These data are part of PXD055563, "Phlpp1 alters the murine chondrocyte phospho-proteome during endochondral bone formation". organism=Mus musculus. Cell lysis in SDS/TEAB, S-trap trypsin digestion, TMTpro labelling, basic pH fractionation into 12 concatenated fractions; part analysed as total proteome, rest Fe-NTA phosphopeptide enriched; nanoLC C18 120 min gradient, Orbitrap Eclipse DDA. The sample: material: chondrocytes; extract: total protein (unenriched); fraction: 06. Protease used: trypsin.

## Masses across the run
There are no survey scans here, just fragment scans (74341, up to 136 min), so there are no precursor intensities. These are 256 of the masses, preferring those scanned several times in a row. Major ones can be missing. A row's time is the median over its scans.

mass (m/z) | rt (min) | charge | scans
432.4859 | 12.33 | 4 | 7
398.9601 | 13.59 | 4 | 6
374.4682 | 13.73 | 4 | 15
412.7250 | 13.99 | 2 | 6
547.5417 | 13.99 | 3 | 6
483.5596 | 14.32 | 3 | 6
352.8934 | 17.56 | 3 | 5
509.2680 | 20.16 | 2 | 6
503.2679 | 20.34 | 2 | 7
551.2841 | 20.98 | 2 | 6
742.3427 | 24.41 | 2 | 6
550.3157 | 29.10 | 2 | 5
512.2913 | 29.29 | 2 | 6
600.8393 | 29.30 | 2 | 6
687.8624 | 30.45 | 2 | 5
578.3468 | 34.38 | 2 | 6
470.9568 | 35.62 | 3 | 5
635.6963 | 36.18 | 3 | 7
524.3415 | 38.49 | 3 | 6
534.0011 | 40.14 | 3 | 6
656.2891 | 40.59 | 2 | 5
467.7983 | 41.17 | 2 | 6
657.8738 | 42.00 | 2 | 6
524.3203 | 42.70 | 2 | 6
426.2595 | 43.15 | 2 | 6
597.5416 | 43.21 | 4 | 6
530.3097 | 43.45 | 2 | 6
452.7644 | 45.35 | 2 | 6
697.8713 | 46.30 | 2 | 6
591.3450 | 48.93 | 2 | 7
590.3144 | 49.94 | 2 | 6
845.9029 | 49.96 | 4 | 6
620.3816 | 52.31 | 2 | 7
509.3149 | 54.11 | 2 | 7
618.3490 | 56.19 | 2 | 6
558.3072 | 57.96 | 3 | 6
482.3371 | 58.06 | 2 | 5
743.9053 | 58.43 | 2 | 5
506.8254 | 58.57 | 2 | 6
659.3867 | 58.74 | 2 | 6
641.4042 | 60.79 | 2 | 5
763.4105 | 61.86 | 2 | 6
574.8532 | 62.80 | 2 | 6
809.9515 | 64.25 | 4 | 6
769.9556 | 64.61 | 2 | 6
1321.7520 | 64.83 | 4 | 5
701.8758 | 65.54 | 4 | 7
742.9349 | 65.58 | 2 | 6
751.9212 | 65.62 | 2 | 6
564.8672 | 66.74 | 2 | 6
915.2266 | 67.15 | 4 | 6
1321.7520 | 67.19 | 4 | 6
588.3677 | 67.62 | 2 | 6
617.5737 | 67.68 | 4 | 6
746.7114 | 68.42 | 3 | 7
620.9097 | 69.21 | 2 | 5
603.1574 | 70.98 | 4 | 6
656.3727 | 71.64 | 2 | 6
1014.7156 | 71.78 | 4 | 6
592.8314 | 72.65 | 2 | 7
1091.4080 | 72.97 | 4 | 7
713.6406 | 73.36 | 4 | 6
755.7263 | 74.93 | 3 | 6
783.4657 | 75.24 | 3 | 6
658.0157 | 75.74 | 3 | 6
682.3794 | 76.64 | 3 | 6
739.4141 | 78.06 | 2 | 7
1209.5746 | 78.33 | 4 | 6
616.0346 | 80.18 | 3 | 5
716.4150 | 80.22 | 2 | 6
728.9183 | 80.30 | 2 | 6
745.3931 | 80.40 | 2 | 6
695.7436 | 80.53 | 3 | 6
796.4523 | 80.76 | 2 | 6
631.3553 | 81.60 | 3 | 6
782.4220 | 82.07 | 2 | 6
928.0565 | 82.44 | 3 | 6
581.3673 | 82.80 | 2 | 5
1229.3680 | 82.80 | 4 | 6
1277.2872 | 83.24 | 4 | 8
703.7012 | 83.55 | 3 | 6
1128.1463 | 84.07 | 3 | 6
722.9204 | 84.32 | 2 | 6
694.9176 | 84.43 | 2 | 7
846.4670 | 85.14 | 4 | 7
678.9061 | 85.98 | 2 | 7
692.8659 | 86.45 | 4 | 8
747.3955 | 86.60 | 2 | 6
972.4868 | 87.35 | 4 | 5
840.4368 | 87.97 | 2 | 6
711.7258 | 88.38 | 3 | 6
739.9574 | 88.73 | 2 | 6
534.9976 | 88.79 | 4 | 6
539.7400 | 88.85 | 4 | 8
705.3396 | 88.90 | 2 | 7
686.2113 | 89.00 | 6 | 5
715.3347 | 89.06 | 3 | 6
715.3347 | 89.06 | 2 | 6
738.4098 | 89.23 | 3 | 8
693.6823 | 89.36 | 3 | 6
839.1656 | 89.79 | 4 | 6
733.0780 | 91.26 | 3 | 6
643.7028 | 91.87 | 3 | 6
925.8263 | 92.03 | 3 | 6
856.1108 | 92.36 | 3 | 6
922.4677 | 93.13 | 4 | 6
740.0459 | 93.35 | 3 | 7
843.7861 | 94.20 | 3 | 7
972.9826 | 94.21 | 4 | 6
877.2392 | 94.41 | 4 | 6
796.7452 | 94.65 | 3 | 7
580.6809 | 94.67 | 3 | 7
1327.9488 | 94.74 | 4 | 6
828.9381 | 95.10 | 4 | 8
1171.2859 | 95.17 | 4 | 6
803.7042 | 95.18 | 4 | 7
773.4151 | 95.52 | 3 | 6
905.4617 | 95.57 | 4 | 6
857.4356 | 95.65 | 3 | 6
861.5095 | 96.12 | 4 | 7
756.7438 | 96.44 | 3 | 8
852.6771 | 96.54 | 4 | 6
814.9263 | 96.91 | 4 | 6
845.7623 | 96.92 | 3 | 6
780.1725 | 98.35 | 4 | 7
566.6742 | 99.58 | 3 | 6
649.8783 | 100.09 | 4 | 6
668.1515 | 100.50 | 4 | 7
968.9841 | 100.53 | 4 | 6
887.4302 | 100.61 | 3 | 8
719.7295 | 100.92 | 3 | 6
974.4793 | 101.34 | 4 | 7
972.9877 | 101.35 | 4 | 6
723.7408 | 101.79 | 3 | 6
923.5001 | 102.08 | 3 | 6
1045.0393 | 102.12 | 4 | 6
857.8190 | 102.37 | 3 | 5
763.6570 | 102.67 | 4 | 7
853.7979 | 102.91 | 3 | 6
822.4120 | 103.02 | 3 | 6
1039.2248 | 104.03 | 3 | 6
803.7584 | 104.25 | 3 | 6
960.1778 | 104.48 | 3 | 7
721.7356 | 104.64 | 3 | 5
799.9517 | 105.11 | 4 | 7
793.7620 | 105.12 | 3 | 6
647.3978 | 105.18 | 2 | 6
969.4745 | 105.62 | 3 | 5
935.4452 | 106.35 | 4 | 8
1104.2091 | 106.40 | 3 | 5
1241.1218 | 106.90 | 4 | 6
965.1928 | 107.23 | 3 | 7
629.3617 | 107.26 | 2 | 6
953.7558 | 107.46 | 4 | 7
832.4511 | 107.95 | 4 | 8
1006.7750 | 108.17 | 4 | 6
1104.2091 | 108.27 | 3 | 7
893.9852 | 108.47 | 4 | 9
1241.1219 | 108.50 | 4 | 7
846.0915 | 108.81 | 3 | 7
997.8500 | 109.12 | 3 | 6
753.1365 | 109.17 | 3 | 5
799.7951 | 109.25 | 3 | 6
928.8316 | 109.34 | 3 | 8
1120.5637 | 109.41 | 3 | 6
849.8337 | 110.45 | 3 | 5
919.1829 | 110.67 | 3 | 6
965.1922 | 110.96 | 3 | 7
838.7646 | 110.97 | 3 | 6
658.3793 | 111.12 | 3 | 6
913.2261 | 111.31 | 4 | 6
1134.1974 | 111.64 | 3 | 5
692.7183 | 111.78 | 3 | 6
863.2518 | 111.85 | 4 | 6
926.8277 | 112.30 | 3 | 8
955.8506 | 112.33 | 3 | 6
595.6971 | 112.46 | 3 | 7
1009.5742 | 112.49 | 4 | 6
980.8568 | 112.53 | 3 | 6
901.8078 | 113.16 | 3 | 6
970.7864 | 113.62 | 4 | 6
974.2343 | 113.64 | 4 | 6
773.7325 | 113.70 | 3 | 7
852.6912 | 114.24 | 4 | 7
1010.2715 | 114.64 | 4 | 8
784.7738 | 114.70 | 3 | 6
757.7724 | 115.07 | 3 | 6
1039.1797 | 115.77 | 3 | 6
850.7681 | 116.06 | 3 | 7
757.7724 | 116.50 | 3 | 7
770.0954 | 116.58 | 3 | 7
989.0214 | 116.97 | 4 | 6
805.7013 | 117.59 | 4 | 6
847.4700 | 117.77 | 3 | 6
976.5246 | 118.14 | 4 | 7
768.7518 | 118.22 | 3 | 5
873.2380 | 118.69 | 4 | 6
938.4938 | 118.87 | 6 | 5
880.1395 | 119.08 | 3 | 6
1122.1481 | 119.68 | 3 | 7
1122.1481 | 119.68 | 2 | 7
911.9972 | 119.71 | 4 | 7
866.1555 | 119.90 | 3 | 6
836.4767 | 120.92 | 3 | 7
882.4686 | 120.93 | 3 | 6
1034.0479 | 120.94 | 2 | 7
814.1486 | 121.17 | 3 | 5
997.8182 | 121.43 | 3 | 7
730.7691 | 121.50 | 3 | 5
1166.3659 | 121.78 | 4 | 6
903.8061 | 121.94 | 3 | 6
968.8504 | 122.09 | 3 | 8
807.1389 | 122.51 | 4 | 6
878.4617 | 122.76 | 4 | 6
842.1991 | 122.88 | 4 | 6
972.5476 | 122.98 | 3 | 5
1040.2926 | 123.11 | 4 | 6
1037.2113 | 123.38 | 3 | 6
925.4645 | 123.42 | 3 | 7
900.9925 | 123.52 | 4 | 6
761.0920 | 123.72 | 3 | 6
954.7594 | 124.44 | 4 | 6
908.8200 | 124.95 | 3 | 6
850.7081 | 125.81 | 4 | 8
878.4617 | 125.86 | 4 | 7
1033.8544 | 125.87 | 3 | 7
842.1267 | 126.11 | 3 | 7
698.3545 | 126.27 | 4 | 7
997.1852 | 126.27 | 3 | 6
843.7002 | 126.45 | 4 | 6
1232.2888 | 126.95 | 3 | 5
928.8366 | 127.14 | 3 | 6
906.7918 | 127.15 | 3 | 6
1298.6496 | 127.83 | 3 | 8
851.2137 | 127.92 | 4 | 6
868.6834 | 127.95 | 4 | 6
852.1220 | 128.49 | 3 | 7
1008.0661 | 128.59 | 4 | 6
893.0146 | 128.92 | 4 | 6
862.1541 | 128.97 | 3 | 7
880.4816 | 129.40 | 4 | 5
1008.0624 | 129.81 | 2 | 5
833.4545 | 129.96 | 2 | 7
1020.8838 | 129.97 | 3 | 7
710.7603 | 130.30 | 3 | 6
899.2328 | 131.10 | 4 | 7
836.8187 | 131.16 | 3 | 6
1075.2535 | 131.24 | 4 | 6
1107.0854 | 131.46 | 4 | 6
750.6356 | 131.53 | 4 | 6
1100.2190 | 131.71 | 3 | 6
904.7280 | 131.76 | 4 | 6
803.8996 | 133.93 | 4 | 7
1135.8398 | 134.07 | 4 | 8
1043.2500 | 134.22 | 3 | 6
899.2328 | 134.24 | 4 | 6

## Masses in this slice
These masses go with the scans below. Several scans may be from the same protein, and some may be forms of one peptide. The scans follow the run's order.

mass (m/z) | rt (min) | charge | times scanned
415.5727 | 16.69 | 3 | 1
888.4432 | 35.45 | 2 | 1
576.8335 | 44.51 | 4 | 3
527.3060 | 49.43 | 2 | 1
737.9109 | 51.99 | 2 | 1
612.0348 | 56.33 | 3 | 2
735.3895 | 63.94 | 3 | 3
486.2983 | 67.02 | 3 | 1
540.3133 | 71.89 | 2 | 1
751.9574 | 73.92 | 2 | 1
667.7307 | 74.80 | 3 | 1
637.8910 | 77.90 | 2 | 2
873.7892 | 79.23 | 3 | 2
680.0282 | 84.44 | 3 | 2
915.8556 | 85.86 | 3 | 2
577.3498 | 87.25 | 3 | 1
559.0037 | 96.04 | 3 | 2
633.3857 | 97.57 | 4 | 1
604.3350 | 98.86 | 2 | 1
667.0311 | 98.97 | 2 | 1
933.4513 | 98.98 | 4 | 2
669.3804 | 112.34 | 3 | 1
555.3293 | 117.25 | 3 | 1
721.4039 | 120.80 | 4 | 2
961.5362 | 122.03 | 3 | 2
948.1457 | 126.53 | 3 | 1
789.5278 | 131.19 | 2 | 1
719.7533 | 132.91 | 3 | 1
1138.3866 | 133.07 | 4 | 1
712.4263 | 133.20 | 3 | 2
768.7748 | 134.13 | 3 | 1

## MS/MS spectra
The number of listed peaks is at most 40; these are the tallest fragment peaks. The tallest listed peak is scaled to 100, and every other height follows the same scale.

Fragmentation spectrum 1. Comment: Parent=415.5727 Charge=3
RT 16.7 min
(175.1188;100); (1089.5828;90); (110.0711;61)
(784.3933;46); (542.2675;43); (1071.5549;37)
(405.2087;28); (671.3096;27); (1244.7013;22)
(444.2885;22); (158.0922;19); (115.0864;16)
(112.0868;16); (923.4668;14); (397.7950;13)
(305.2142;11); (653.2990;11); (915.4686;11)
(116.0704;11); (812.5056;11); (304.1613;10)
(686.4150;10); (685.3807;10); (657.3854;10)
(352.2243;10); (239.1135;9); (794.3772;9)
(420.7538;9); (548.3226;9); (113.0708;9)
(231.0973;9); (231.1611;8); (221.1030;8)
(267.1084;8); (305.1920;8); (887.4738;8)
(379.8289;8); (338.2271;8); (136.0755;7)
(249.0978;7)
Putative IDs:
1. (+304.21)-RLEHTER [99%]
Protein: Ribonucleoprotein PTB-binding 1 (Raver1, Q9CW46)
Interpreted peaks: {"y1": 175.1188, "Imm-H": 110.0711, "y6": 784.3933, "y4": 542.2675, "y3": 405.2087, "y5": 671.3096, "p": 1244.7013, "y1-NH3": 158.0922, "Imm-R-NH3": 112.0868, "cleaved tag": 305.2142, "y5-H2O": 653.2990, "y2": 304.1613, "b3-NH3": 686.4150, "b3 2+": 352.2243, "internal HT": 239.1135, "b4 2+": 420.7538, "internal TE": 231.0973, "b1 2+": 231.1611, "internal HT-H2O": 221.1030, "internal EH": 267.1084, "internal EH-H2O": 249.0978}

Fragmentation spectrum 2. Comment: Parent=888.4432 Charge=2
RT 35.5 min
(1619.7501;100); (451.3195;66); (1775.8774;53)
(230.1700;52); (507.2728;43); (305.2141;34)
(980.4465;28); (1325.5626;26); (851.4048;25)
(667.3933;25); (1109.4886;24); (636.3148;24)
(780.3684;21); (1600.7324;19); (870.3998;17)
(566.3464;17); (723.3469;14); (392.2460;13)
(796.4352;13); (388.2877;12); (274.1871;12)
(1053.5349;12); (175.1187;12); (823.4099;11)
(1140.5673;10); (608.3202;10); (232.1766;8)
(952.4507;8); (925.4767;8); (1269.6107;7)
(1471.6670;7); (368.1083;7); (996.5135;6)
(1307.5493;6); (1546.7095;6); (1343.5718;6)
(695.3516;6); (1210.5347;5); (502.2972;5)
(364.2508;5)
Putative IDs:
1. (+304.21)-SDESGAEETDK(+304.21) [99%]
Protein: THO complex subunit 2 (Thoc2, B1AZI6)
Interpreted peaks: {"y1": 451.3195, "p": 1775.8774, "b2": 507.2728, "cleaved tag": 305.2141, "b7": 980.4465, "b10": 1325.5626, "b6": 851.4048, "y3": 667.3933, "b8": 1109.4886, "b3": 636.3148, "b5": 780.3684, "y2": 566.3464, "b4": 723.3469, "b1": 392.2460, "y4": 796.4352, "y7": 1053.5349, "a6": 823.4099, "y8": 1140.5673, "a3": 608.3202, "a7": 952.4507, "y5": 925.4767, "y9": 1269.6107, "y6": 996.5135, "b10-H2O": 1307.5493, "a4": 695.3516, "b9": 1210.5347, "a1": 364.2508}

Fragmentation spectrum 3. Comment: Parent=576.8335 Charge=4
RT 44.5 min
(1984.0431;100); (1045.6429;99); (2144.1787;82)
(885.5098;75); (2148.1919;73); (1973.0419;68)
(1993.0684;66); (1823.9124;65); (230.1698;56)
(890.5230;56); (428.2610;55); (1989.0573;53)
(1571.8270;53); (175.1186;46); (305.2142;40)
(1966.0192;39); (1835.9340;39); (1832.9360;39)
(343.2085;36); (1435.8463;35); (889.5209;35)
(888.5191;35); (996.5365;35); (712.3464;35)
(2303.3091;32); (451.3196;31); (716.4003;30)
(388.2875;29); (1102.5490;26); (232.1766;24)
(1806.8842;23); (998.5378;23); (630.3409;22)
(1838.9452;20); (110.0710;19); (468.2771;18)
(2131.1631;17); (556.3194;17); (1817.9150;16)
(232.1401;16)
Putative IDs:
1. (+304.21)-YEDK(+304.21)DGK(+304.21)QPVGR [99%]
Protein: Aflatoxin B1 aldehyde reductase member 2 (Akr7a2, Q8CG76)
Interpreted peaks: {"y7": 1045.6429, "y4": 428.2610, "y1": 175.1186, "cleaved tag": 305.2142, "b3": 712.3464, "b5 2+": 630.3409, "b1": 468.2771, "y5": 556.3194, "y2": 232.1401}

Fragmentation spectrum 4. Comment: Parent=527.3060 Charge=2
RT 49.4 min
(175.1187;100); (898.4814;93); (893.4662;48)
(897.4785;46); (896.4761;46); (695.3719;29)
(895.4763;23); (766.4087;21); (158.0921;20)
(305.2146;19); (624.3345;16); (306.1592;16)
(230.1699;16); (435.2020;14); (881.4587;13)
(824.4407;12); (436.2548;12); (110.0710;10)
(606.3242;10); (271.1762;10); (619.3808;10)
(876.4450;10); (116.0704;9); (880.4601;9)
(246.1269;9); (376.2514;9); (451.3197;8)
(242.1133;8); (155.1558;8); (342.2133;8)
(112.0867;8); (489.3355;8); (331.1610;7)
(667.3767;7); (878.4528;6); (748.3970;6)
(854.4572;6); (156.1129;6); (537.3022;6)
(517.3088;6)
Putative IDs:
1. (+304.21)-MTSAALR [99%]
Protein: Aflatoxin B1 aldehyde reductase member 2 (Akr7a2, Q8CG76)
Interpreted peaks: {"y1": 175.1187, "b4": 695.3719, "b5": 766.4087, "y1-NH3": 158.0921, "cleaved tag": 305.2146, "b3": 624.3345, "b1": 436.2548, "b3-H2O": 606.3242, "y2-NH3": 271.1762, "y3-NH3": 342.2133, "Imm-R-NH3": 112.0867, "internal TSAA": 331.1610, "a4": 667.3767, "b5-H2O": 748.3970, "b2": 537.3022, "y5": 517.3088}

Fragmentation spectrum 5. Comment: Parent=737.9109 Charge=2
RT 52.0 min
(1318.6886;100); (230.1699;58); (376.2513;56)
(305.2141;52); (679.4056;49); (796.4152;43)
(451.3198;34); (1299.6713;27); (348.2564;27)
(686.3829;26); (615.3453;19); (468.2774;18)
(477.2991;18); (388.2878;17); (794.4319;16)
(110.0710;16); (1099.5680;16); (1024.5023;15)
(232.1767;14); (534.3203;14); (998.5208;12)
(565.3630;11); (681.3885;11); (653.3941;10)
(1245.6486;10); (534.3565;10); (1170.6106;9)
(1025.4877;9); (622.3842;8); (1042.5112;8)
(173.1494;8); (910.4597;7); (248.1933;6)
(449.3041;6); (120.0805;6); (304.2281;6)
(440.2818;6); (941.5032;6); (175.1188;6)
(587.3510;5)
Putative IDs:
1. (+304.21)-ATGFDGGNK(+304.21) [99%]
Protein: THO complex subunit 2 (Thoc2, B1AZI6)
Interpreted peaks: {"b1": 376.2513, "cleaved tag": 305.2141, "y4": 679.4056, "b5": 796.4152, "y1": 451.3198, "a1": 348.2564, "b2": 477.2991, "y5": 794.4319, "y8": 1099.5680, "b8": 1024.5023, "b3": 534.3203, "y7": 998.5208, "y2": 565.3630, "b4": 681.3885, "a4": 653.3941, "y3": 622.3842, "b7": 910.4597, "a2": 449.3041, "Imm-F": 120.0805, "y6": 941.5032}

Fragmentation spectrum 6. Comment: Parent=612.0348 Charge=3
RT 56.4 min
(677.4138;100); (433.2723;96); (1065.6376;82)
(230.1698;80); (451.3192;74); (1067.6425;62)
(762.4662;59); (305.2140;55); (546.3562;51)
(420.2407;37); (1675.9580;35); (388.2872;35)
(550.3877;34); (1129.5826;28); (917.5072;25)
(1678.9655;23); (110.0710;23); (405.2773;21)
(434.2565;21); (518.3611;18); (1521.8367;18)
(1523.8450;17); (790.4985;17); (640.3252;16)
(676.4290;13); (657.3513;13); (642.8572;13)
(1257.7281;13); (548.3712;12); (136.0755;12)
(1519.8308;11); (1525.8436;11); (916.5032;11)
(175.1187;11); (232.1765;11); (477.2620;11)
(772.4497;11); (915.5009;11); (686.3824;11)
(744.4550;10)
Putative IDs:
1. (+304.21)-DGYK(+304.21)PDVK(+304.21) [99%]
Protein: U4/U6.U5 tri-snRNP-associated protein 1 (Sart1, Q9Z315)
Interpreted peaks: {"y1": 451.3192, "y4": 762.4662, "cleaved tag": 305.2140, "b1": 420.2407, "y2": 550.3877, "b3": 640.3252, "b6 2+": 642.8572, "Imm-Y": 136.0755, "b2": 477.2620, "y4-H2O": 744.4550}

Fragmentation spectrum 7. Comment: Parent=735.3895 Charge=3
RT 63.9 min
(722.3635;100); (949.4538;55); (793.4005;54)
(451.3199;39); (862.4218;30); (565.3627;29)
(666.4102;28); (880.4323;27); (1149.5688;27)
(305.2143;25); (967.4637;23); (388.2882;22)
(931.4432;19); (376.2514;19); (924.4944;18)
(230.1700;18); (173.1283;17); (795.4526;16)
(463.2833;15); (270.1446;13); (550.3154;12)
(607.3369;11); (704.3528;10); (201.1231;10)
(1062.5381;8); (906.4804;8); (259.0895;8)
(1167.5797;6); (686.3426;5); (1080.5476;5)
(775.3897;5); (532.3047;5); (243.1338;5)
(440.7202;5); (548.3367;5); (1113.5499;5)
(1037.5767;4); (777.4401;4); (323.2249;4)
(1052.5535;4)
Putative IDs:
1. (+304.21)-ASSGDASSLSIEETNK(+304.21) [99%]
Protein: U4/U6.U5 tri-snRNP-associated protein 1 (Sart1, Q9Z315)
Interpreted peaks: {"b5": 722.3635, "b8-H2O": 949.4538, "b6": 793.4005, "y1": 451.3199, "b7-H2O": 862.4218, "y2": 565.3627, "y3": 666.4102, "b7": 880.4323, "b10-H2O": 1149.5688, "cleaved tag": 305.2143, "b8": 967.4637, "b1": 376.2514, "y5": 924.4944, "internal SL-CO": 173.1283, "y4": 795.4526, "b2": 463.2833, "b3": 550.3154, "b4": 607.3369, "b5-H2O": 704.3528, "internal SL": 201.1231, "b9-H2O": 1062.5381, "y5-H2O": 906.4804, "b10": 1167.5797, "b9": 1080.5476, "b6-H2O": 775.3897, "b3-H2O": 532.3047, "internal IE": 243.1338, "y2-NH3": 548.3367, "y6": 1037.5767, "y4-H2O": 777.4401, "a9": 1052.5535}

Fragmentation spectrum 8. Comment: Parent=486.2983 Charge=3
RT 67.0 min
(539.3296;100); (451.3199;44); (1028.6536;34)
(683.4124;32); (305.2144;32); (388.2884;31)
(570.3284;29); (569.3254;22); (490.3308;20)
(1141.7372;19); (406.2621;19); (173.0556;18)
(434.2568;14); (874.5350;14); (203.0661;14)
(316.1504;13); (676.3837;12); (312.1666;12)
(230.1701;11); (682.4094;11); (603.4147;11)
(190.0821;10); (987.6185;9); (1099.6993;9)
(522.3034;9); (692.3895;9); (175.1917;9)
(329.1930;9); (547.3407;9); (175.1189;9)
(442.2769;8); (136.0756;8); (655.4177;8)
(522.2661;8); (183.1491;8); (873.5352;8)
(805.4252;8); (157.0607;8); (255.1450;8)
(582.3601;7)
Putative IDs:
1. SDLLGK(+304.21)PLGPR [99%]
Protein: Ribonucleoprotein PTB-binding 1 (Raver1, Q9CW46)
Interpreted peaks: {"y5": 539.3296, "y7": 1028.6536, "cleaved tag": 305.2144, "y8": 1141.7372, "b2": 203.0661, "b3": 316.1504, "y3-NH3": 312.1666, "internal LGK(+304.21)": 603.4147, "y5-NH3": 522.3034, "y3": 329.1930, "y1": 175.1189, "y4": 442.2769, "y2-NH3": 255.1450}

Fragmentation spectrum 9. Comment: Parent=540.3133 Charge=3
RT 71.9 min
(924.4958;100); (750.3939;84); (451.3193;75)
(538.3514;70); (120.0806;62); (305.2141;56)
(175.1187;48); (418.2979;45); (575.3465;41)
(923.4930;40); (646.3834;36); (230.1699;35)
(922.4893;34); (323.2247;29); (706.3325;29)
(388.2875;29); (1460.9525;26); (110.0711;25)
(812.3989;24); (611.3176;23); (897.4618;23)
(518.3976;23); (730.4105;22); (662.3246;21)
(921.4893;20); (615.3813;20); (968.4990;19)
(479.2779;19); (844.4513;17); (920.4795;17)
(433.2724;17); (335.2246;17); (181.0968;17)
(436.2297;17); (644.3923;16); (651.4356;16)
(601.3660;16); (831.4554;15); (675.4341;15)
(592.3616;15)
Putative IDs:
1. (+304.21)-QSTEFAISK(+304.21) [90%]
Protein: Myotubularin-related protein 10 (Mtmr10, Q7TPM9)
Interpreted peaks: {"b4": 750.3939, "y1": 451.3193, "y2": 538.3514, "Imm-F": 120.0806, "cleaved tag": 305.2141, "b5": 897.4618, "b6": 968.4990, "b1": 433.2724, "y3": 651.4356}

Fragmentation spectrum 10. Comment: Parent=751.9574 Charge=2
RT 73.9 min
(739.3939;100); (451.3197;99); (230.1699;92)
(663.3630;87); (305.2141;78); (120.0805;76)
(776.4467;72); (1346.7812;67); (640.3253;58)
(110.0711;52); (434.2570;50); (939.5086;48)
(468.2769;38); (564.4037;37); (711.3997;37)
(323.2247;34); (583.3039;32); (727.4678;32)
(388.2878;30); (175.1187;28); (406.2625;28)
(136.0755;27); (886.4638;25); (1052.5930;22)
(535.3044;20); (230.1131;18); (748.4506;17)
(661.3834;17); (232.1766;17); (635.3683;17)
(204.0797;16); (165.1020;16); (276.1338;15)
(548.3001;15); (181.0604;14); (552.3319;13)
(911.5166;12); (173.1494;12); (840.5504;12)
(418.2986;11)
Putative IDs:
1. (+304.21)-ETQIYIK(+304.21) [99%]
Protein: Transformation/transcription domain-associated protein (Trrap, A0A1D5RLL4)
Interpreted peaks: {"y1": 451.3197, "b3": 663.3630, "cleaved tag": 305.2141, "b4": 776.4467, "b1": 434.2570, "b5": 939.5086, "y2": 564.4037, "y3": 727.4678, "a1": 406.2625, "Imm-Y": 136.0755, "b6": 1052.5930, "b2": 535.3044, "a4": 748.4506, "a3": 635.3683, "a5": 911.5166, "y4": 840.5504}

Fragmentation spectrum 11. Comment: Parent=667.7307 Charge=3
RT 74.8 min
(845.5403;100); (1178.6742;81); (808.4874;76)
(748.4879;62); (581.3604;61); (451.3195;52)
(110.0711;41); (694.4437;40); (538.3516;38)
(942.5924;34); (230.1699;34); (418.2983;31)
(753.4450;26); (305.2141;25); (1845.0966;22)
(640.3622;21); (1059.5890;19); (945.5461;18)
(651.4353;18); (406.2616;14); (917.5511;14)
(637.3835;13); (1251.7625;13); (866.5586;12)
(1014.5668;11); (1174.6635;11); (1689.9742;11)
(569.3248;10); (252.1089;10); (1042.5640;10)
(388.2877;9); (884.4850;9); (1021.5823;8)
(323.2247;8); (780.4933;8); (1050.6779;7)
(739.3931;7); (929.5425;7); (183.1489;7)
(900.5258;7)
Putative IDs:
1. (+304.21)-LYINHNPPPLSK(+304.21) [99%]
Protein: THO complex subunit 2 (Thoc2, B1AZI6)
Interpreted peaks: {"y5": 845.5403, "b4": 808.4874, "y4": 748.4879, "b2": 581.3604, "y1": 451.3195, "Imm-H": 110.0711, "b3": 694.4437, "y2": 538.3516, "y6": 942.5924, "b1": 418.2983, "cleaved tag": 305.2141, "b6": 1059.5890, "b5": 945.5461, "y3": 651.4353, "a5": 917.5511, "internal NH": 252.1089, "b6-NH3": 1042.5640, "a4": 780.4933}

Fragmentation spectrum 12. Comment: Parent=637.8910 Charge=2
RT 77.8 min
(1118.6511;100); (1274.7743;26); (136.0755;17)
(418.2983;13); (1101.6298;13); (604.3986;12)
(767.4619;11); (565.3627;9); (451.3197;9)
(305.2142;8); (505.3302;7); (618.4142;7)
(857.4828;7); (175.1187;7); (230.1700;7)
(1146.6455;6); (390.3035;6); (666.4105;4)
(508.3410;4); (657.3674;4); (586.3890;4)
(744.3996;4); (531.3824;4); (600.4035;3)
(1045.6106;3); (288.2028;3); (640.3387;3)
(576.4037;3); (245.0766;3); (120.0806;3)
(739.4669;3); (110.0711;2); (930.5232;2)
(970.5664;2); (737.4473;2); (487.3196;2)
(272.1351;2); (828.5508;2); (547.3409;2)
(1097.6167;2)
Putative IDs:
1. (+304.21)-LLSPIASNR [99%]
Protein: Ribonucleoprotein PTB-binding 1 (Raver1, Q9CW46)
Interpreted peaks: {"p": 1274.7743, "b1": 418.2983, "cleaved tag": 305.2142, "b3": 618.4142, "y8": 857.4828, "y1": 175.1187, "a1": 390.3035, "y6": 657.3674, "y7": 744.3996, "b2": 531.3824, "b3-H2O": 600.4035, "y6-NH3": 640.3387, "y2-NH3": 272.1351, "b5": 828.5508}

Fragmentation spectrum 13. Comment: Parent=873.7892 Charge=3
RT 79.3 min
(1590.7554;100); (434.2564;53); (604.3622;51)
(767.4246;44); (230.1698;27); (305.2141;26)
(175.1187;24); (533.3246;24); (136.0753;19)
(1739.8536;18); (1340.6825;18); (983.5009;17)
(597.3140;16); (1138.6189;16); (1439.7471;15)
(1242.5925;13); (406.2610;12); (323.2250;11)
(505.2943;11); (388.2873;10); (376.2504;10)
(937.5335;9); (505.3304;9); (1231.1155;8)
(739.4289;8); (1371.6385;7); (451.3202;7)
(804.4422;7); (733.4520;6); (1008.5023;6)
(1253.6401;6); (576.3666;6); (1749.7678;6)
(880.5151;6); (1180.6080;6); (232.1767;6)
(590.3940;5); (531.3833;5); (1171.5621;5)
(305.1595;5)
Putative IDs:
1. (+304.21)-EVAYLGNEVSDEEC(+57.02)LK(+304.21)R [99%]
Protein: N-acylneuraminate cytidylyltransferase (Cmas, Q99KK2)
Interpreted peaks: {"b1": 434.2564, "b3": 604.3622, "b4": 767.4246, "cleaved tag": 305.2141, "y1": 175.1187, "b2": 533.3246, "Imm-Y": 136.0753, "y8": 1340.6825, "y6": 1138.6189, "y9": 1439.7471, "a1": 406.2610, "y5 2+": 505.2943, "b6": 937.5335, "a2": 505.3304, "a4": 739.4289, "y14 2+": 1008.5023, "y7": 1253.6401, "a3": 576.3666, "b5": 880.5151, "b8": 1180.6080, "y2-NH3": 590.3940}

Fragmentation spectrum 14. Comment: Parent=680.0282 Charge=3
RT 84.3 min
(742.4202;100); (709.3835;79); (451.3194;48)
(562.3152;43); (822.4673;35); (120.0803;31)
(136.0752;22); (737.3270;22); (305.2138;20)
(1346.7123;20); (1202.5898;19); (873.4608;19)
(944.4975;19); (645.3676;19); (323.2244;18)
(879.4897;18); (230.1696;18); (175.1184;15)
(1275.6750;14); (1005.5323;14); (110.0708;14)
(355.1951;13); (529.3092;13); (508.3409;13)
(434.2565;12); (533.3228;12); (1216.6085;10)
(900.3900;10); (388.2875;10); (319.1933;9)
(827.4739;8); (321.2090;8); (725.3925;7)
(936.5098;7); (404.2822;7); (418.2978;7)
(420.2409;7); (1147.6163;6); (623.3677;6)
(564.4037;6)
Putative IDs:
1. (+304.21)-EQFLGGSAAMPGATLQR [99%]
Protein: Beta-1,4-galactosyltransferase 1 (B4galt1, P15535)
Interpreted peaks: {"y7": 742.4202, "b3": 709.3835, "b2": 562.3152, "b4": 822.4673, "Imm-F": 120.0803, "cleaved tag": 305.2138, "y8": 873.4608, "y9": 944.4975, "y6": 645.3676, "b5": 879.4897, "y1": 175.1184, "b7-H2O": 1005.5323, "b1": 434.2565, "y13": 1216.6085, "y7-NH3": 725.3925, "b6": 936.5098, "b9-H2O": 1147.6163}

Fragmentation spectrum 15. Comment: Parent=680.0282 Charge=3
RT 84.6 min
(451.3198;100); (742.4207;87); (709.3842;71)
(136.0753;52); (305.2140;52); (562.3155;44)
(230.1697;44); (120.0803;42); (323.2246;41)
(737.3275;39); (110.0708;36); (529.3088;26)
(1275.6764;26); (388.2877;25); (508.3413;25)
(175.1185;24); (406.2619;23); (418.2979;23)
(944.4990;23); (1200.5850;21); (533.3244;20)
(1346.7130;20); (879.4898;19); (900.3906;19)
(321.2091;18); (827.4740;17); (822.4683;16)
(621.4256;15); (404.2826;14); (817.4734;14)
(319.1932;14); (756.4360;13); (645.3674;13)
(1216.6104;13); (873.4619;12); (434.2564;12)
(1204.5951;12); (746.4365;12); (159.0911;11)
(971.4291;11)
Same precursor as scan 14 and at about the same time. The peaks in common include scan 14's b4, b5, y1, y6, y7, y8, y9 and y13.
Putative IDs:
1. (+304.21)-EQFLGGSAAMPGATLQR [99%]
Protein: Beta-1,4-galactosyltransferase 1 (B4galt1, P15535)
Interpreted peaks: {"y7": 742.4207, "b3": 709.3842, "cleaved tag": 305.2140, "b2": 562.3155, "Imm-F": 120.0803, "y1": 175.1185, "a1": 406.2619, "y9": 944.4990, "b5": 879.4898, "b4": 822.4683, "y6": 645.3674, "y13": 1216.6104, "y8": 873.4619, "b1": 434.2564}

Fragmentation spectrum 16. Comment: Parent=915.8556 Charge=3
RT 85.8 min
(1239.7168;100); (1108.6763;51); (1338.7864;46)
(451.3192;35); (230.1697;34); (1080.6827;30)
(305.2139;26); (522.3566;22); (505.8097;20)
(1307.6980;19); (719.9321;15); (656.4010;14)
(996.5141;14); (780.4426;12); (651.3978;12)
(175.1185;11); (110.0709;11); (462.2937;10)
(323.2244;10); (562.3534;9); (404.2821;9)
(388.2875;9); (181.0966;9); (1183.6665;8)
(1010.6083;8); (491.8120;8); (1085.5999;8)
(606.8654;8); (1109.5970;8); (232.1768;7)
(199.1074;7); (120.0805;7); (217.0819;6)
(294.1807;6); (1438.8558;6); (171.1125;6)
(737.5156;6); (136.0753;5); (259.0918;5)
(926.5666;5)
Putative IDs:
1. (+304.21)-K(+304.21)GESVMVVPTLSEEEAK(+304.21) [99%]
Protein: Peroxiredoxin-6 (Prdx6, O08709)
Interpreted peaks: {"y1": 451.3192, "cleaved tag": 305.2139, "y2": 522.3566, "b4 2+": 505.8097, "y9": 1307.6980, "b8 2+": 719.9321, "y6": 996.5141, "y4": 780.4426, "y3": 651.3978, "b3 2+": 462.2937, "b4": 1010.6083, "y7": 1109.5970, "b8": 1438.8558, "b1": 737.5156}

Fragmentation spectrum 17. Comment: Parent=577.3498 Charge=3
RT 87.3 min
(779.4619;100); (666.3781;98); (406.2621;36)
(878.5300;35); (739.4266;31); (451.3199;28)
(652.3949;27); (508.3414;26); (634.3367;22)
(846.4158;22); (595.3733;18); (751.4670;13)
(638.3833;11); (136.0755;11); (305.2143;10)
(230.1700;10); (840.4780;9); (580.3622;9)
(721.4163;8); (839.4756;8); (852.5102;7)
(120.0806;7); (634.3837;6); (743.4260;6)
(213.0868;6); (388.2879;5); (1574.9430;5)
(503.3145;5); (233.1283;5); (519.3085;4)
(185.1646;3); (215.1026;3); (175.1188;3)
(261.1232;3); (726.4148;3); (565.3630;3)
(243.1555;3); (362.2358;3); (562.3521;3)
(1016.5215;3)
Putative IDs:
1. (+304.21)-TPYIVLSGSGK(+304.21) [99%]
Protein: U4/U6.U5 tri-snRNP-associated protein 1 (Sart1, Q9Z315)
Interpreted peaks: {"b4": 779.4619, "b3": 666.3781, "b1": 406.2621, "b5": 878.5300, "y5": 739.4266, "y1": 451.3199, "y4": 652.3949, "y2": 508.3414, "y3": 595.3733, "a4": 751.4670, "a3": 638.3833, "Imm-Y": 136.0755, "cleaved tag": 305.2143, "y5-H2O": 721.4163, "y6": 852.5102, "y4-H2O": 634.3837, "b2": 503.3145, "internal PY-CO": 233.1283, "internal PY": 261.1232}

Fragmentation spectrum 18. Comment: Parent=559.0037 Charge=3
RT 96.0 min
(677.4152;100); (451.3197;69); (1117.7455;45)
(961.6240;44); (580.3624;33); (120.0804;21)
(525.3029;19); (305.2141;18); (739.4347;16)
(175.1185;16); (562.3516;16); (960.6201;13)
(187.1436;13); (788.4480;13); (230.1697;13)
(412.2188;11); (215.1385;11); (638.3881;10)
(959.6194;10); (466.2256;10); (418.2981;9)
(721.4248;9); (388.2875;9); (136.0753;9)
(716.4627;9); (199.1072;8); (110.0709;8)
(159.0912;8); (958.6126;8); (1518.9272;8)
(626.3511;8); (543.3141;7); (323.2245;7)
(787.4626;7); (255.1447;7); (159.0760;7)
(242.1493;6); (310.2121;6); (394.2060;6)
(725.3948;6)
Putative IDs:
1. TGTGLLLTLQPEK(+304.21) [99%]
Protein: Lysosomal acid glucosylceramidase (Gba1, P17439)
Interpreted peaks: {"y3": 677.4152, "y1": 451.3197, "y2": 580.3624, "b6-H2O": 525.3029, "cleaved tag": 305.2141, "b8-H2O": 739.4347, "y2-H2O": 562.3516, "internal LT-CO": 187.1436, "y4-NH3": 788.4480, "b5-H2O": 412.2188, "internal LT": 215.1385, "b7-H2O": 638.3881, "b6": 543.3141, "y4-H2O": 787.4626, "b2": 159.0760, "internal LQ": 242.1493}

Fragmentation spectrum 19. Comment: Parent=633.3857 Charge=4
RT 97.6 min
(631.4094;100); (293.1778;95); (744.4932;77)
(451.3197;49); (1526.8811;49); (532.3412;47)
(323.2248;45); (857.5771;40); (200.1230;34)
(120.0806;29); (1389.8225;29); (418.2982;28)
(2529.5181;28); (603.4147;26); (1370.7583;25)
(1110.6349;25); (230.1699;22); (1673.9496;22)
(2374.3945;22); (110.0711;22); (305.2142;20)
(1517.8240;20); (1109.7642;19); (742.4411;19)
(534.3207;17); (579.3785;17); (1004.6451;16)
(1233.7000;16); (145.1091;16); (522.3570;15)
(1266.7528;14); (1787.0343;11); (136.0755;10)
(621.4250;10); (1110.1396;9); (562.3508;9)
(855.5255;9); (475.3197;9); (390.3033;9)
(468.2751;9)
Putative IDs: unknown

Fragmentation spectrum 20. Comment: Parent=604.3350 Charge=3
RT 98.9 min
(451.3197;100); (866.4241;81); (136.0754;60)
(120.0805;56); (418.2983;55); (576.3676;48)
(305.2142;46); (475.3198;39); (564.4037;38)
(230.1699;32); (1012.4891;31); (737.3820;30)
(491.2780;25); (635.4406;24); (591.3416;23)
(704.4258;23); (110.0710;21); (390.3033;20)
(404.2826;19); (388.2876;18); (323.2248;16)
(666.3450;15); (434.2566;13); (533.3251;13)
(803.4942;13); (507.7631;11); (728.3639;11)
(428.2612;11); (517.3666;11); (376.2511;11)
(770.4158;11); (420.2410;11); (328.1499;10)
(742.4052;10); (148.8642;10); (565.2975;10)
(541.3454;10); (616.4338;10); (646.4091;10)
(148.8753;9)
Putative IDs:
1. (+304.21)-EMTAEFYALK(+304.21) [99%]
Protein: Transformation/transcription domain-associated protein (Trrap, A0A1D5RLL4)
Interpreted peaks: {"y1": 451.3197, "b5": 866.4241, "Imm-Y": 136.0754, "Imm-F": 120.0805, "cleaved tag": 305.2142, "y2": 564.4037, "b4": 737.3820, "y3": 635.4406, "b3": 666.3450, "b1": 434.2566, "b2": 565.2975}

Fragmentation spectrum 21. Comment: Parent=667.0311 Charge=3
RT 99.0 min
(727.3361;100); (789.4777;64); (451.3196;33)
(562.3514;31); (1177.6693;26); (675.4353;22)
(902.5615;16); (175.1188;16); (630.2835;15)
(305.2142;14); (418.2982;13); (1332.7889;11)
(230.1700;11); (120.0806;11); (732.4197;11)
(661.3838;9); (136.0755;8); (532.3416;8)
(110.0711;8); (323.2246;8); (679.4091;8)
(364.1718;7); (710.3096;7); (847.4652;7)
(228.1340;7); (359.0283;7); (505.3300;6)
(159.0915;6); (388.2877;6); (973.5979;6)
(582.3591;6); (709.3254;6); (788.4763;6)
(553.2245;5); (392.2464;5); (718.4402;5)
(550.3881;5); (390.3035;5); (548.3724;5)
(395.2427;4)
Putative IDs:
1. (+304.21)-SLGLNLALADPPENDR [99%]
Protein: VPS35 endosomal protein-sorting factor-like (Vps35l, Q8BWQ6)
Interpreted peaks: {"y6": 727.3361, "b5": 789.4777, "b3": 562.3514, "b4": 675.4353, "b6": 902.5615, "y1": 175.1188, "y5": 630.2835, "cleaved tag": 305.2142, "y6 2+": 364.1718, "y6-NH3": 710.3096, "internal LN": 228.1340, "b2": 505.3300, "b7": 973.5979, "y6-H2O": 709.3254, "internal PPEND": 553.2245, "b1": 392.2464}

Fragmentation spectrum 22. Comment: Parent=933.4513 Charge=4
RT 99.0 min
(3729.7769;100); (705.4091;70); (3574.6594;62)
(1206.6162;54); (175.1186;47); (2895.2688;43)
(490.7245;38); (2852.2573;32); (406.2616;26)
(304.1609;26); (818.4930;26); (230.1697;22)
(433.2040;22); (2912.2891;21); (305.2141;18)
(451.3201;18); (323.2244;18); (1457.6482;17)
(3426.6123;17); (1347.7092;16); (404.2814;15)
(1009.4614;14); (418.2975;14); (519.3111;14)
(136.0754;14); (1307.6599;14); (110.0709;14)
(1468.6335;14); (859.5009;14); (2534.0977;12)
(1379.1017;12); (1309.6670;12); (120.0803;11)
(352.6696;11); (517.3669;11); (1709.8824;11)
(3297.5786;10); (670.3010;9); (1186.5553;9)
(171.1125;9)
Putative IDs:
1. (+304.21)-TLGEIPTYGLAGNREEQEELMDFERDEER [90%]
Protein: U4/U6.U5 tri-snRNP-associated protein 1 (Sart1, Q9Z315)
Interpreted peaks: {"b4": 705.4091, "y1": 175.1186, "y24-H2O": 2895.2688, "y7 2+": 490.7245, "b1": 406.2616, "y2": 304.1609, "b5": 818.4930, "y3": 433.2040, "cleaved tag": 305.2141, "y25 3+": 1009.4614, "Imm-Y": 136.0754, "y11": 1468.6335, "y21-H2O": 2534.0977, "b21-H2O 2+": 1309.6670, "Imm-F": 120.0803, "y5 2+": 352.6696, "y10 2+": 670.3010, "internal LG": 171.1125}

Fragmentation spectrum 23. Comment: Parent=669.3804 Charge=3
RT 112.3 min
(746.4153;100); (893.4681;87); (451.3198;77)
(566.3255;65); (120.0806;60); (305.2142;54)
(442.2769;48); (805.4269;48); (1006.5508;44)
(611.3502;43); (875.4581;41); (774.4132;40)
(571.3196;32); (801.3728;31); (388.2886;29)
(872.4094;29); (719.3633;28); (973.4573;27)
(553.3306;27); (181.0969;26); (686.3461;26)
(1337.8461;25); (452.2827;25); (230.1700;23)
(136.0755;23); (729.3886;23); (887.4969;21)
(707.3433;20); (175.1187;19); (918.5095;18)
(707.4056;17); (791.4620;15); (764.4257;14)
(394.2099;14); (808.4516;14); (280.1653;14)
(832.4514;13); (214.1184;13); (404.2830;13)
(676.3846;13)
Putative IDs:
1. (+304.21)-FNPTELIIYC(+57.02)K(+304.21) [99%]
Protein: Myotubularin-related protein 10 (Mtmr10, Q7TPM9)
Interpreted peaks: {"b4-H2O": 746.4153, "b5": 893.4681, "y1": 451.3198, "b2": 566.3255, "Imm-F": 120.0806, "cleaved tag": 305.2142, "b6": 1006.5508, "y2": 611.3502, "b5-H2O": 875.4581, "y3": 774.4132, "b1": 452.2827, "Imm-Y": 136.0755, "y4": 887.4969, "b4": 764.4257}

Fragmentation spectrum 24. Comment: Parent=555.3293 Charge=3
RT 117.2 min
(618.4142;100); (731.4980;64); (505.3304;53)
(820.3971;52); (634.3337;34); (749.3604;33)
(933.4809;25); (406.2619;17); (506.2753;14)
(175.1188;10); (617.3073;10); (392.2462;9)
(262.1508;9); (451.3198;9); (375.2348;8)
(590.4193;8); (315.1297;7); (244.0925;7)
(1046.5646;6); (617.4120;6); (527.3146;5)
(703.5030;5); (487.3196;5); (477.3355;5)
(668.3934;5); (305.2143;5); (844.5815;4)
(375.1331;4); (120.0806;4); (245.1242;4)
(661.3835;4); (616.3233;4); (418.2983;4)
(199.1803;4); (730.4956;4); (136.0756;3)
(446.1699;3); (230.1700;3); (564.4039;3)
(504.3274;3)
Putative IDs:
1. (+304.21)-TVLLLADQMISR [99%]
Protein: Casein kinase I isoform delta (Csnk1d, Q9DC28) (or a close relative)
Interpreted peaks: {"b3": 618.4142, "b4": 731.4980, "b2": 505.3304, "y7": 820.3971, "y5": 634.3337, "y6": 749.3604, "y8": 933.4809, "b1": 406.2619, "y4": 506.2753, "y1": 175.1188, "y5-NH3": 617.3073, "y2": 262.1508, "y3": 375.2348, "a3": 590.4193, "internal ADQ": 315.1297, "internal DQ": 244.0925, "y9": 1046.5646, "a4": 703.5030, "b2-H2O": 487.3196, "a2": 477.3355, "cleaved tag": 305.2143, "b5": 844.5815, "internal DQM": 375.1331, "y2-NH3": 245.1242, "y5-H2O": 616.3233, "internal ADQM": 446.1699}

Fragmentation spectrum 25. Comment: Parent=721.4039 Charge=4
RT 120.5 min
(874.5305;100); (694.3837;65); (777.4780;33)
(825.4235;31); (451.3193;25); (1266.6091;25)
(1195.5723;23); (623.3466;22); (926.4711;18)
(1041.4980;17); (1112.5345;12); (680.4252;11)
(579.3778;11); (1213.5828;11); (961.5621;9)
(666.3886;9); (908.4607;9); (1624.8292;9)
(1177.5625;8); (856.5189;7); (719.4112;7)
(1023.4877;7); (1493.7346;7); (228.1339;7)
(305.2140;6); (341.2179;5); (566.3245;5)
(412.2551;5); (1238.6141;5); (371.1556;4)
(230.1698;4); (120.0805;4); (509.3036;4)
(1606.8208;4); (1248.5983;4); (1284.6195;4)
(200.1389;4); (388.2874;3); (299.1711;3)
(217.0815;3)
Putative IDs:
1. (+304.21)-GFGGAMTDATALNILALSPPTQK(+304.21) [99%]
Protein: Lysosomal acid glucosylceramidase (Gba1, P17439)
Interpreted peaks: {"y5": 874.5305, "b5": 694.3837, "y4": 777.4780, "b6": 825.4235, "y1": 451.3193, "b11-H2O": 1266.6091, "b10-H2O": 1195.5723, "b4": 623.3466, "b7": 926.4711, "b8": 1041.4980, "b9": 1112.5345, "y3": 680.4252, "y2": 579.3778, "b10": 1213.5828, "y6": 961.5621, "a5": 666.3886, "b7-H2O": 908.4607, "b14": 1624.8292, "y5-H2O": 856.5189, "b8-H2O": 1023.4877, "b13-H2O": 1493.7346, "internal LN": 228.1339, "cleaved tag": 305.2140, "internal LNI": 341.2179, "b3": 566.3245, "internal ALNI": 412.2551, "Imm-F": 120.0805, "b2": 509.3036, "b14-H2O": 1606.8208, "b11": 1284.6195, "internal LN-CO": 200.1389, "internal ALN": 299.1711, "internal TD": 217.0815}

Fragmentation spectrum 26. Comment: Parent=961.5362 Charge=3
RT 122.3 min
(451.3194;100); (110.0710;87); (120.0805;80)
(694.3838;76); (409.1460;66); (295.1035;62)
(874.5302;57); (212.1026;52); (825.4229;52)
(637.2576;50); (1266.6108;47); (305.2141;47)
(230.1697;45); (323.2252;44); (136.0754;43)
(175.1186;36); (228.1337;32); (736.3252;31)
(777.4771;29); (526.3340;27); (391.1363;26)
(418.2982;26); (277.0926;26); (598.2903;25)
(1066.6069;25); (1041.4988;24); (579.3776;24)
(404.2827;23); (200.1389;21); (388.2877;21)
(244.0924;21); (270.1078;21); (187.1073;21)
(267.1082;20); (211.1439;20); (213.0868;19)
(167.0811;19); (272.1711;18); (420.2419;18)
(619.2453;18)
Same neutral mass as scan 25, in a different charge state, but 2 min later. Shared peaks include that scan's b5, b6, b8, y1, y2, y4 and y5.
Putative IDs:
1. (+304.21)-GFGGAMTDATALNILALSPPTQK(+304.21) [90%]
Protein: Lysosomal acid glucosylceramidase (Gba1, P17439)
Interpreted peaks: {"y1": 451.3194, "Imm-F": 120.0805, "b5": 694.3838, "y5": 874.5302, "b6": 825.4229, "b11-H2O": 1266.6108, "cleaved tag": 305.2141, "y4": 777.4771, "b8": 1041.4988, "y2": 579.3776}

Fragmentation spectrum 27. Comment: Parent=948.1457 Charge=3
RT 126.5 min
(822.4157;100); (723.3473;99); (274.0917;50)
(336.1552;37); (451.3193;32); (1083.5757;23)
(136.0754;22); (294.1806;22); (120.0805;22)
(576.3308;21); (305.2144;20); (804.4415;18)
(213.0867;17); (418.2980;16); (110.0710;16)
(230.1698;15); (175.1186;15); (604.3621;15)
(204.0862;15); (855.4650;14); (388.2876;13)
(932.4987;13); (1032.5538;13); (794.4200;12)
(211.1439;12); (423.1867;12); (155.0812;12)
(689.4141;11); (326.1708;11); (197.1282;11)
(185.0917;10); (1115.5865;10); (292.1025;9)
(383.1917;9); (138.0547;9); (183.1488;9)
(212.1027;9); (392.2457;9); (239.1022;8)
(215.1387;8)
Putative IDs:
1. (+304.21)-SSEDVPLTISDPDLGFLETVSPGY [90%]
Protein: Lysosomal acid glucosylceramidase (Gba1, P17439)
Interpreted peaks: {"b5": 822.4157, "b4": 723.3473, "y3": 336.1552, "Imm-Y": 136.0754, "Imm-F": 120.0805, "cleaved tag": 305.2144, "internal DP": 213.0867, "b7": 1032.5538, "a5": 794.4200, "internal PL": 211.1439, "y4": 423.1867, "internal PG": 155.0812, "internal PDL": 326.1708, "internal VP": 197.1282, "internal SP": 185.0917, "b8-H2O": 1115.5865, "internal PDLG": 383.1917, "internal PL-CO": 183.1488, "b1": 392.2457, "y2": 239.1022, "internal LT": 215.1387}

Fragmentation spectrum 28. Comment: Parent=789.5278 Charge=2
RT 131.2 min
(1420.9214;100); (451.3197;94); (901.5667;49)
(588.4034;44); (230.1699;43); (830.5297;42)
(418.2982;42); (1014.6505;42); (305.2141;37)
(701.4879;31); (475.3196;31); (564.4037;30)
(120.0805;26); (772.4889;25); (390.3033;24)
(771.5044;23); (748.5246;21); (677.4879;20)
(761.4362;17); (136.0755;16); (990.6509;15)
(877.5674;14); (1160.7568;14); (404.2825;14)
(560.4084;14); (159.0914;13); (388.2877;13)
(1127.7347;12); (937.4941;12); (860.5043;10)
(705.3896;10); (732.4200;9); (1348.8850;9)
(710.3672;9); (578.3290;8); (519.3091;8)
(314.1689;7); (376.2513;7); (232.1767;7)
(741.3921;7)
Putative IDs:
1. (+304.21)-LGLLEALLK(+304.21) [99%]
Protein: THO complex subunit 2 (Thoc2, B1AZI6)
Interpreted peaks: {"y1": 451.3197, "b6": 901.5667, "b3": 588.4034, "b5": 830.5297, "b1": 418.2982, "b7": 1014.6505, "cleaved tag": 305.2141, "b4": 701.4879, "b2": 475.3196, "y2": 564.4037, "a1": 390.3033, "y4": 748.5246, "y3": 677.4879, "y6": 990.6509, "y5": 877.5674, "y8": 1160.7568, "a3": 560.4084, "b8": 1127.7347, "internal LEA": 314.1689}

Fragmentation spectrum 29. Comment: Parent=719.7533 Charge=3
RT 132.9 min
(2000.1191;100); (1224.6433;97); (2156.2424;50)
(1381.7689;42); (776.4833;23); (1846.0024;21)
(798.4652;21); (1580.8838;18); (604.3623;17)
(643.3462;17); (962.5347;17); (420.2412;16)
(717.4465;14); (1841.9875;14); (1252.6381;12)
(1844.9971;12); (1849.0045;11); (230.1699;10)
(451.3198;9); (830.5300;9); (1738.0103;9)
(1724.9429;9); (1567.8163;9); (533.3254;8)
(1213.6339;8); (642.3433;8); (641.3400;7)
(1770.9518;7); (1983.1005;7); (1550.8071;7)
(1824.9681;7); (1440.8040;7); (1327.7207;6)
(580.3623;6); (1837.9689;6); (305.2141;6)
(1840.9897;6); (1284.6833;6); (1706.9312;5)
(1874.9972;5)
Putative IDs:
1. (+304.21)-DLAILLGMLDPVEK(+304.21) with a sodium ion in place of a proton (+21.982 Da) (unlocalised) [90%]
Protein: Peroxiredoxin-6 (Prdx6, O08709)
Interpreted peaks: {"b10": 1381.7689, "y4": 776.4833, "b3": 604.3623, "b1": 420.2412, "b4": 717.4465, "y1": 451.3198, "b5": 830.5300, "y13": 1738.0103, "b2": 533.3254, "y10": 1440.8040, "y9": 1327.7207, "y2": 580.3623, "cleaved tag": 305.2141, "b13": 1706.9312}

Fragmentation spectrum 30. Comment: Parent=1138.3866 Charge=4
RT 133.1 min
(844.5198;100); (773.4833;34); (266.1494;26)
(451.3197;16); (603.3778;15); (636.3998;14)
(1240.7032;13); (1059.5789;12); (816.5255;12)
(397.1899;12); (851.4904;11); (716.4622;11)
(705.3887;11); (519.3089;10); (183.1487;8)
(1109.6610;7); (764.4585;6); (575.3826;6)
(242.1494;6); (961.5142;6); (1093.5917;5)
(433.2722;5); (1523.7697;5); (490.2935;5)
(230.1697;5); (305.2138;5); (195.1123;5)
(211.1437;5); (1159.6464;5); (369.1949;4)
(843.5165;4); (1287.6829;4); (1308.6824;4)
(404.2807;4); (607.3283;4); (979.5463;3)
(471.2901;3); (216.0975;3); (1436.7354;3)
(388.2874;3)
Putative IDs:
1. (+304.21)-QGLLGAPPAMPLLSGPALSTALLQLALQSQSQNQSQGQK(+304.21) [90%]
Protein: Ribonucleoprotein PTB-binding 1 (Raver1, Q9CW46)
Interpreted peaks: {"b6": 844.5198, "b5": 773.4833, "internal APP": 266.1494, "y1": 451.3197, "b3": 603.3778, "y3": 636.3998, "b10": 1240.7032, "a6": 816.5255, "internal PPAM": 397.1899, "y5": 851.4904, "b4": 716.4622, "internal PL-CO": 183.1487, "b9": 1109.6610, "y4": 764.4585, "a3": 575.3826, "internal LQ": 242.1494, "y7": 1093.5917, "b1": 433.2722, "y11": 1523.7697, "b2": 490.2935, "cleaved tag": 305.2138, "internal PP": 195.1123, "internal PL": 211.1437, "y9": 1308.6824, "internal PPAMPL": 607.3283, "y6": 979.5463, "internal QS": 216.0975, "y10": 1436.7354}

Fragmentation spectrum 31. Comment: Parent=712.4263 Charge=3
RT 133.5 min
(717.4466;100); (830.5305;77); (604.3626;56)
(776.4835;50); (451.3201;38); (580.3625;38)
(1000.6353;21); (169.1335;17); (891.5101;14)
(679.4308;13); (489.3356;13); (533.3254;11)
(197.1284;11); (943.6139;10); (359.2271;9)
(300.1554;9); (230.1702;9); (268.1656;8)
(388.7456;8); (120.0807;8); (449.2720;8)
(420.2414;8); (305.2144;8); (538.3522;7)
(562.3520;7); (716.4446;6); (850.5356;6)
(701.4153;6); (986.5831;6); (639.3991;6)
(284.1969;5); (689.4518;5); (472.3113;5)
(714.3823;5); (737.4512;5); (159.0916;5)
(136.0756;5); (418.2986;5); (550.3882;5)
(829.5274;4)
Compared with scan 29, this peptide measures about 21.98 Da lighter. Recurring here: scan 29's b1, b2, b3, b4, b5, y1, y2 and y4.
Putative IDs:
1. (+304.21)-DLAILLGMLDPVEK(+304.21) [99%]
Protein: Peroxiredoxin-6 (Prdx6, O08709)
Interpreted peaks: {"b4": 717.4466, "b5": 830.5305, "b3": 604.3626, "y4": 776.4835, "y1": 451.3201, "y2": 580.3625, "b7": 1000.6353, "internal PV-CO": 169.1335, "y5": 891.5101, "y3": 679.4308, "b2": 533.3254, "internal PV": 197.1284, "b6": 943.6139, "y4 2+": 388.7456, "b1": 420.2414, "cleaved tag": 305.2144, "y2-H2O": 562.3520, "y6-H2O": 986.5831, "internal LLG": 284.1969, "a4": 689.4518}

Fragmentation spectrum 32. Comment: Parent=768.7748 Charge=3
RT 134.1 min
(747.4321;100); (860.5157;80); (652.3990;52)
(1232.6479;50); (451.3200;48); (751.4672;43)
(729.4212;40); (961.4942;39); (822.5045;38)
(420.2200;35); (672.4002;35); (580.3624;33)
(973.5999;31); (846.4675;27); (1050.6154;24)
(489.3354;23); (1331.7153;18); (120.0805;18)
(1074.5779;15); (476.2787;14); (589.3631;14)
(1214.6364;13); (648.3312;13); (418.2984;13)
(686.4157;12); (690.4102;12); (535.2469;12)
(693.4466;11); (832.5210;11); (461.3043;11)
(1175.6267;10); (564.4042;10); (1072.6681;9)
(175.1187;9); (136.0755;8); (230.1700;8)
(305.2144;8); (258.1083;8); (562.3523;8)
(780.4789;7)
Putative IDs:
1. (+304.21)-GGGLTGLLVGTLDVVLDSSAR [99%]
Protein: TBC1 domain family member 9B (Tbc1d9b, Q5SVR0)
Interpreted peaks: {"b6": 747.4321, "b7": 860.5157, "y12": 1232.6479, "b6-H2O": 729.4212, "y9": 961.4942, "y4": 420.2200, "b5-H2O": 672.4002, "b8": 973.5999, "y8": 846.4675, "y13": 1331.7153, "y10": 1074.5779, "b3": 476.2787, "b4": 589.3631, "y12-H2O": 1214.6364, "y6": 648.3312, "b5": 690.4102, "y5": 535.2469, "a7": 832.5210, "y11": 1175.6267, "b9": 1072.6681, "y1": 175.1187, "cleaved tag": 305.2144}

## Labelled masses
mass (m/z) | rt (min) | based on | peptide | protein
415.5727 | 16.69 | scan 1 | (+304.21)-RLEHTER | Raver1
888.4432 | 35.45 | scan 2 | (+304.21)-SDESGAEETDK(+304.21) | Thoc2
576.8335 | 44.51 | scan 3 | (+304.21)-YEDK(+304.21)DGK(+304.21)QPVGR | Akr7a2
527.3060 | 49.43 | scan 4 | (+304.21)-MTSAALR | Akr7a2
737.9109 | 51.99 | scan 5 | (+304.21)-ATGFDGGNK(+304.21) | Thoc2
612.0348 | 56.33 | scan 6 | (+304.21)-DGYK(+304.21)PDVK(+304.21) | Sart1
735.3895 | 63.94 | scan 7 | (+304.21)-ASSGDASSLSIEETNK(+304.21) | Sart1
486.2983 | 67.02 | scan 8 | SDLLGK(+304.21)PLGPR | Raver1
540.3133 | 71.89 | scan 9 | (+304.21)-QSTEFAISK(+304.21) | Mtmr10
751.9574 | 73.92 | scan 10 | (+304.21)-ETQIYIK(+304.21) | Trrap
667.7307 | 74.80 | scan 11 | (+304.21)-LYINHNPPPLSK(+304.21) | Thoc2
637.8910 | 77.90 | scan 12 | (+304.21)-LLSPIASNR | Raver1
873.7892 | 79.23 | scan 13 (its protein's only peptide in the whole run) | (+304.21)-EVAYLGNEVSDEEC(+57.02)LK(+304.21)R | Cmas (rests on one peptide)
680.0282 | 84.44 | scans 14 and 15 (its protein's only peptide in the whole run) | (+304.21)-EQFLGGSAAMPGATLQR | B4galt1 (rests on one peptide)
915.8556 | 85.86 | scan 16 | (+304.21)-K(+304.21)GESVMVVPTLSEEEAK(+304.21) | Prdx6
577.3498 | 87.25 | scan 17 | (+304.21)-TPYIVLSGSGK(+304.21) | Sart1
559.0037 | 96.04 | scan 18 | TGTGLLLTLQPEK(+304.21) | Gba1
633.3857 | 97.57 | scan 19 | unlabelled | -
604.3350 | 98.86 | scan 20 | (+304.21)-EMTAEFYALK(+304.21) | Trrap
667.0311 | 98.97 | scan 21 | (+304.21)-SLGLNLALADPPENDR | Vps35l
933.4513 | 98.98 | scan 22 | (+304.21)-TLGEIPTYGLAGNREEQEELMDFERDEER | Sart1
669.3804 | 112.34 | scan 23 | (+304.21)-FNPTELIIYC(+57.02)K(+304.21) | Mtmr10
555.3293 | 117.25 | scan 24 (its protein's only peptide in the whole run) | (+304.21)-TVLLLADQMISR | Csnk1d (or a close relative) (rests on one peptide)
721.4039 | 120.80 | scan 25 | (+304.21)-GFGGAMTDATALNILALSPPTQK(+304.21) | Gba1
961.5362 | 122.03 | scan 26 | (+304.21)-GFGGAMTDATALNILALSPPTQK(+304.21) | Gba1
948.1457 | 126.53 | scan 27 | (+304.21)-SSEDVPLTISDPDLGFLETVSPGY | Gba1
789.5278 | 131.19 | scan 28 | (+304.21)-LGLLEALLK(+304.21) | Thoc2
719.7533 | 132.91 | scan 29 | (+304.21)-DLAILLGMLDPVEK(+304.21) and a sodium ion in place of a proton (+21.982 Da), position not fixed by the fragments | Prdx6
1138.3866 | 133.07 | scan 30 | (+304.21)-QGLLGAPPAMPLLSGPALSTALLQLALQSQSQNQSQGQK(+304.21) | Raver1
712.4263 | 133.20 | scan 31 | (+304.21)-DLAILLGMLDPVEK(+304.21) | Prdx6
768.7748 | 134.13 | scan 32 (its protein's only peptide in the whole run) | (+304.21)-GGGLTGLLVGTLDVVLDSSAR | Tbc1d9b (rests on one peptide)

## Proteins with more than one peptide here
- Scans 1, 8, 12 and 30: 4 peptides of Ribonucleoprotein PTB-binding 1 (Raver1, Q9CW46). These scans cover residues 47-53, 191-201, 359-397 and 574-582 of its 748 residues.
- Scans 2, 5, 11 and 28: 4 peptides of THO complex subunit 2 (Thoc2, B1AZI6). These scans cover residues 346-354, 1076-1084, 1219-1229 and 1438-1449 of its 1594 residues.
- Scans 3 and 4: 2 peptides of Aflatoxin B1 aldehyde reductase member 2 (Akr7a2, Q8CG76). These scans cover residues 247-258 and 299-305 of its 367 residues.
- Scans 6, 7, 17 and 22: 4 peptides of U4/U6.U5 tri-snRNP-associated protein 1 (Sart1, Q9Z315). These scans cover residues 110-125, 568-596, 708-715 and 787-797 of its 806 residues.
- Scans 9 and 23: 2 peptides of Myotubularin-related protein 10 (Mtmr10, Q7TPM9). These scans cover residues 129-139 and 510-518 of its 771 residues.
- Scans 10 and 20: 2 peptides of Transformation/transcription domain-associated protein (Trrap, A0A1D5RLL4). These scans cover residues 586-592 and 3116-3125 of its 3859 residues.
- Scans 16, 29 and 31: 2 peptides of Peroxiredoxin-6 (Prdx6, O08709). These scans cover residues 109-122 and 183-199 of its 224 residues.
- Scans 18, 25, 26 and 27: 3 peptides of Lysosomal acid glucosylceramidase (Gba1, P17439). These scans cover residues 80-92, 99-121 and 482-505 of its 515 residues.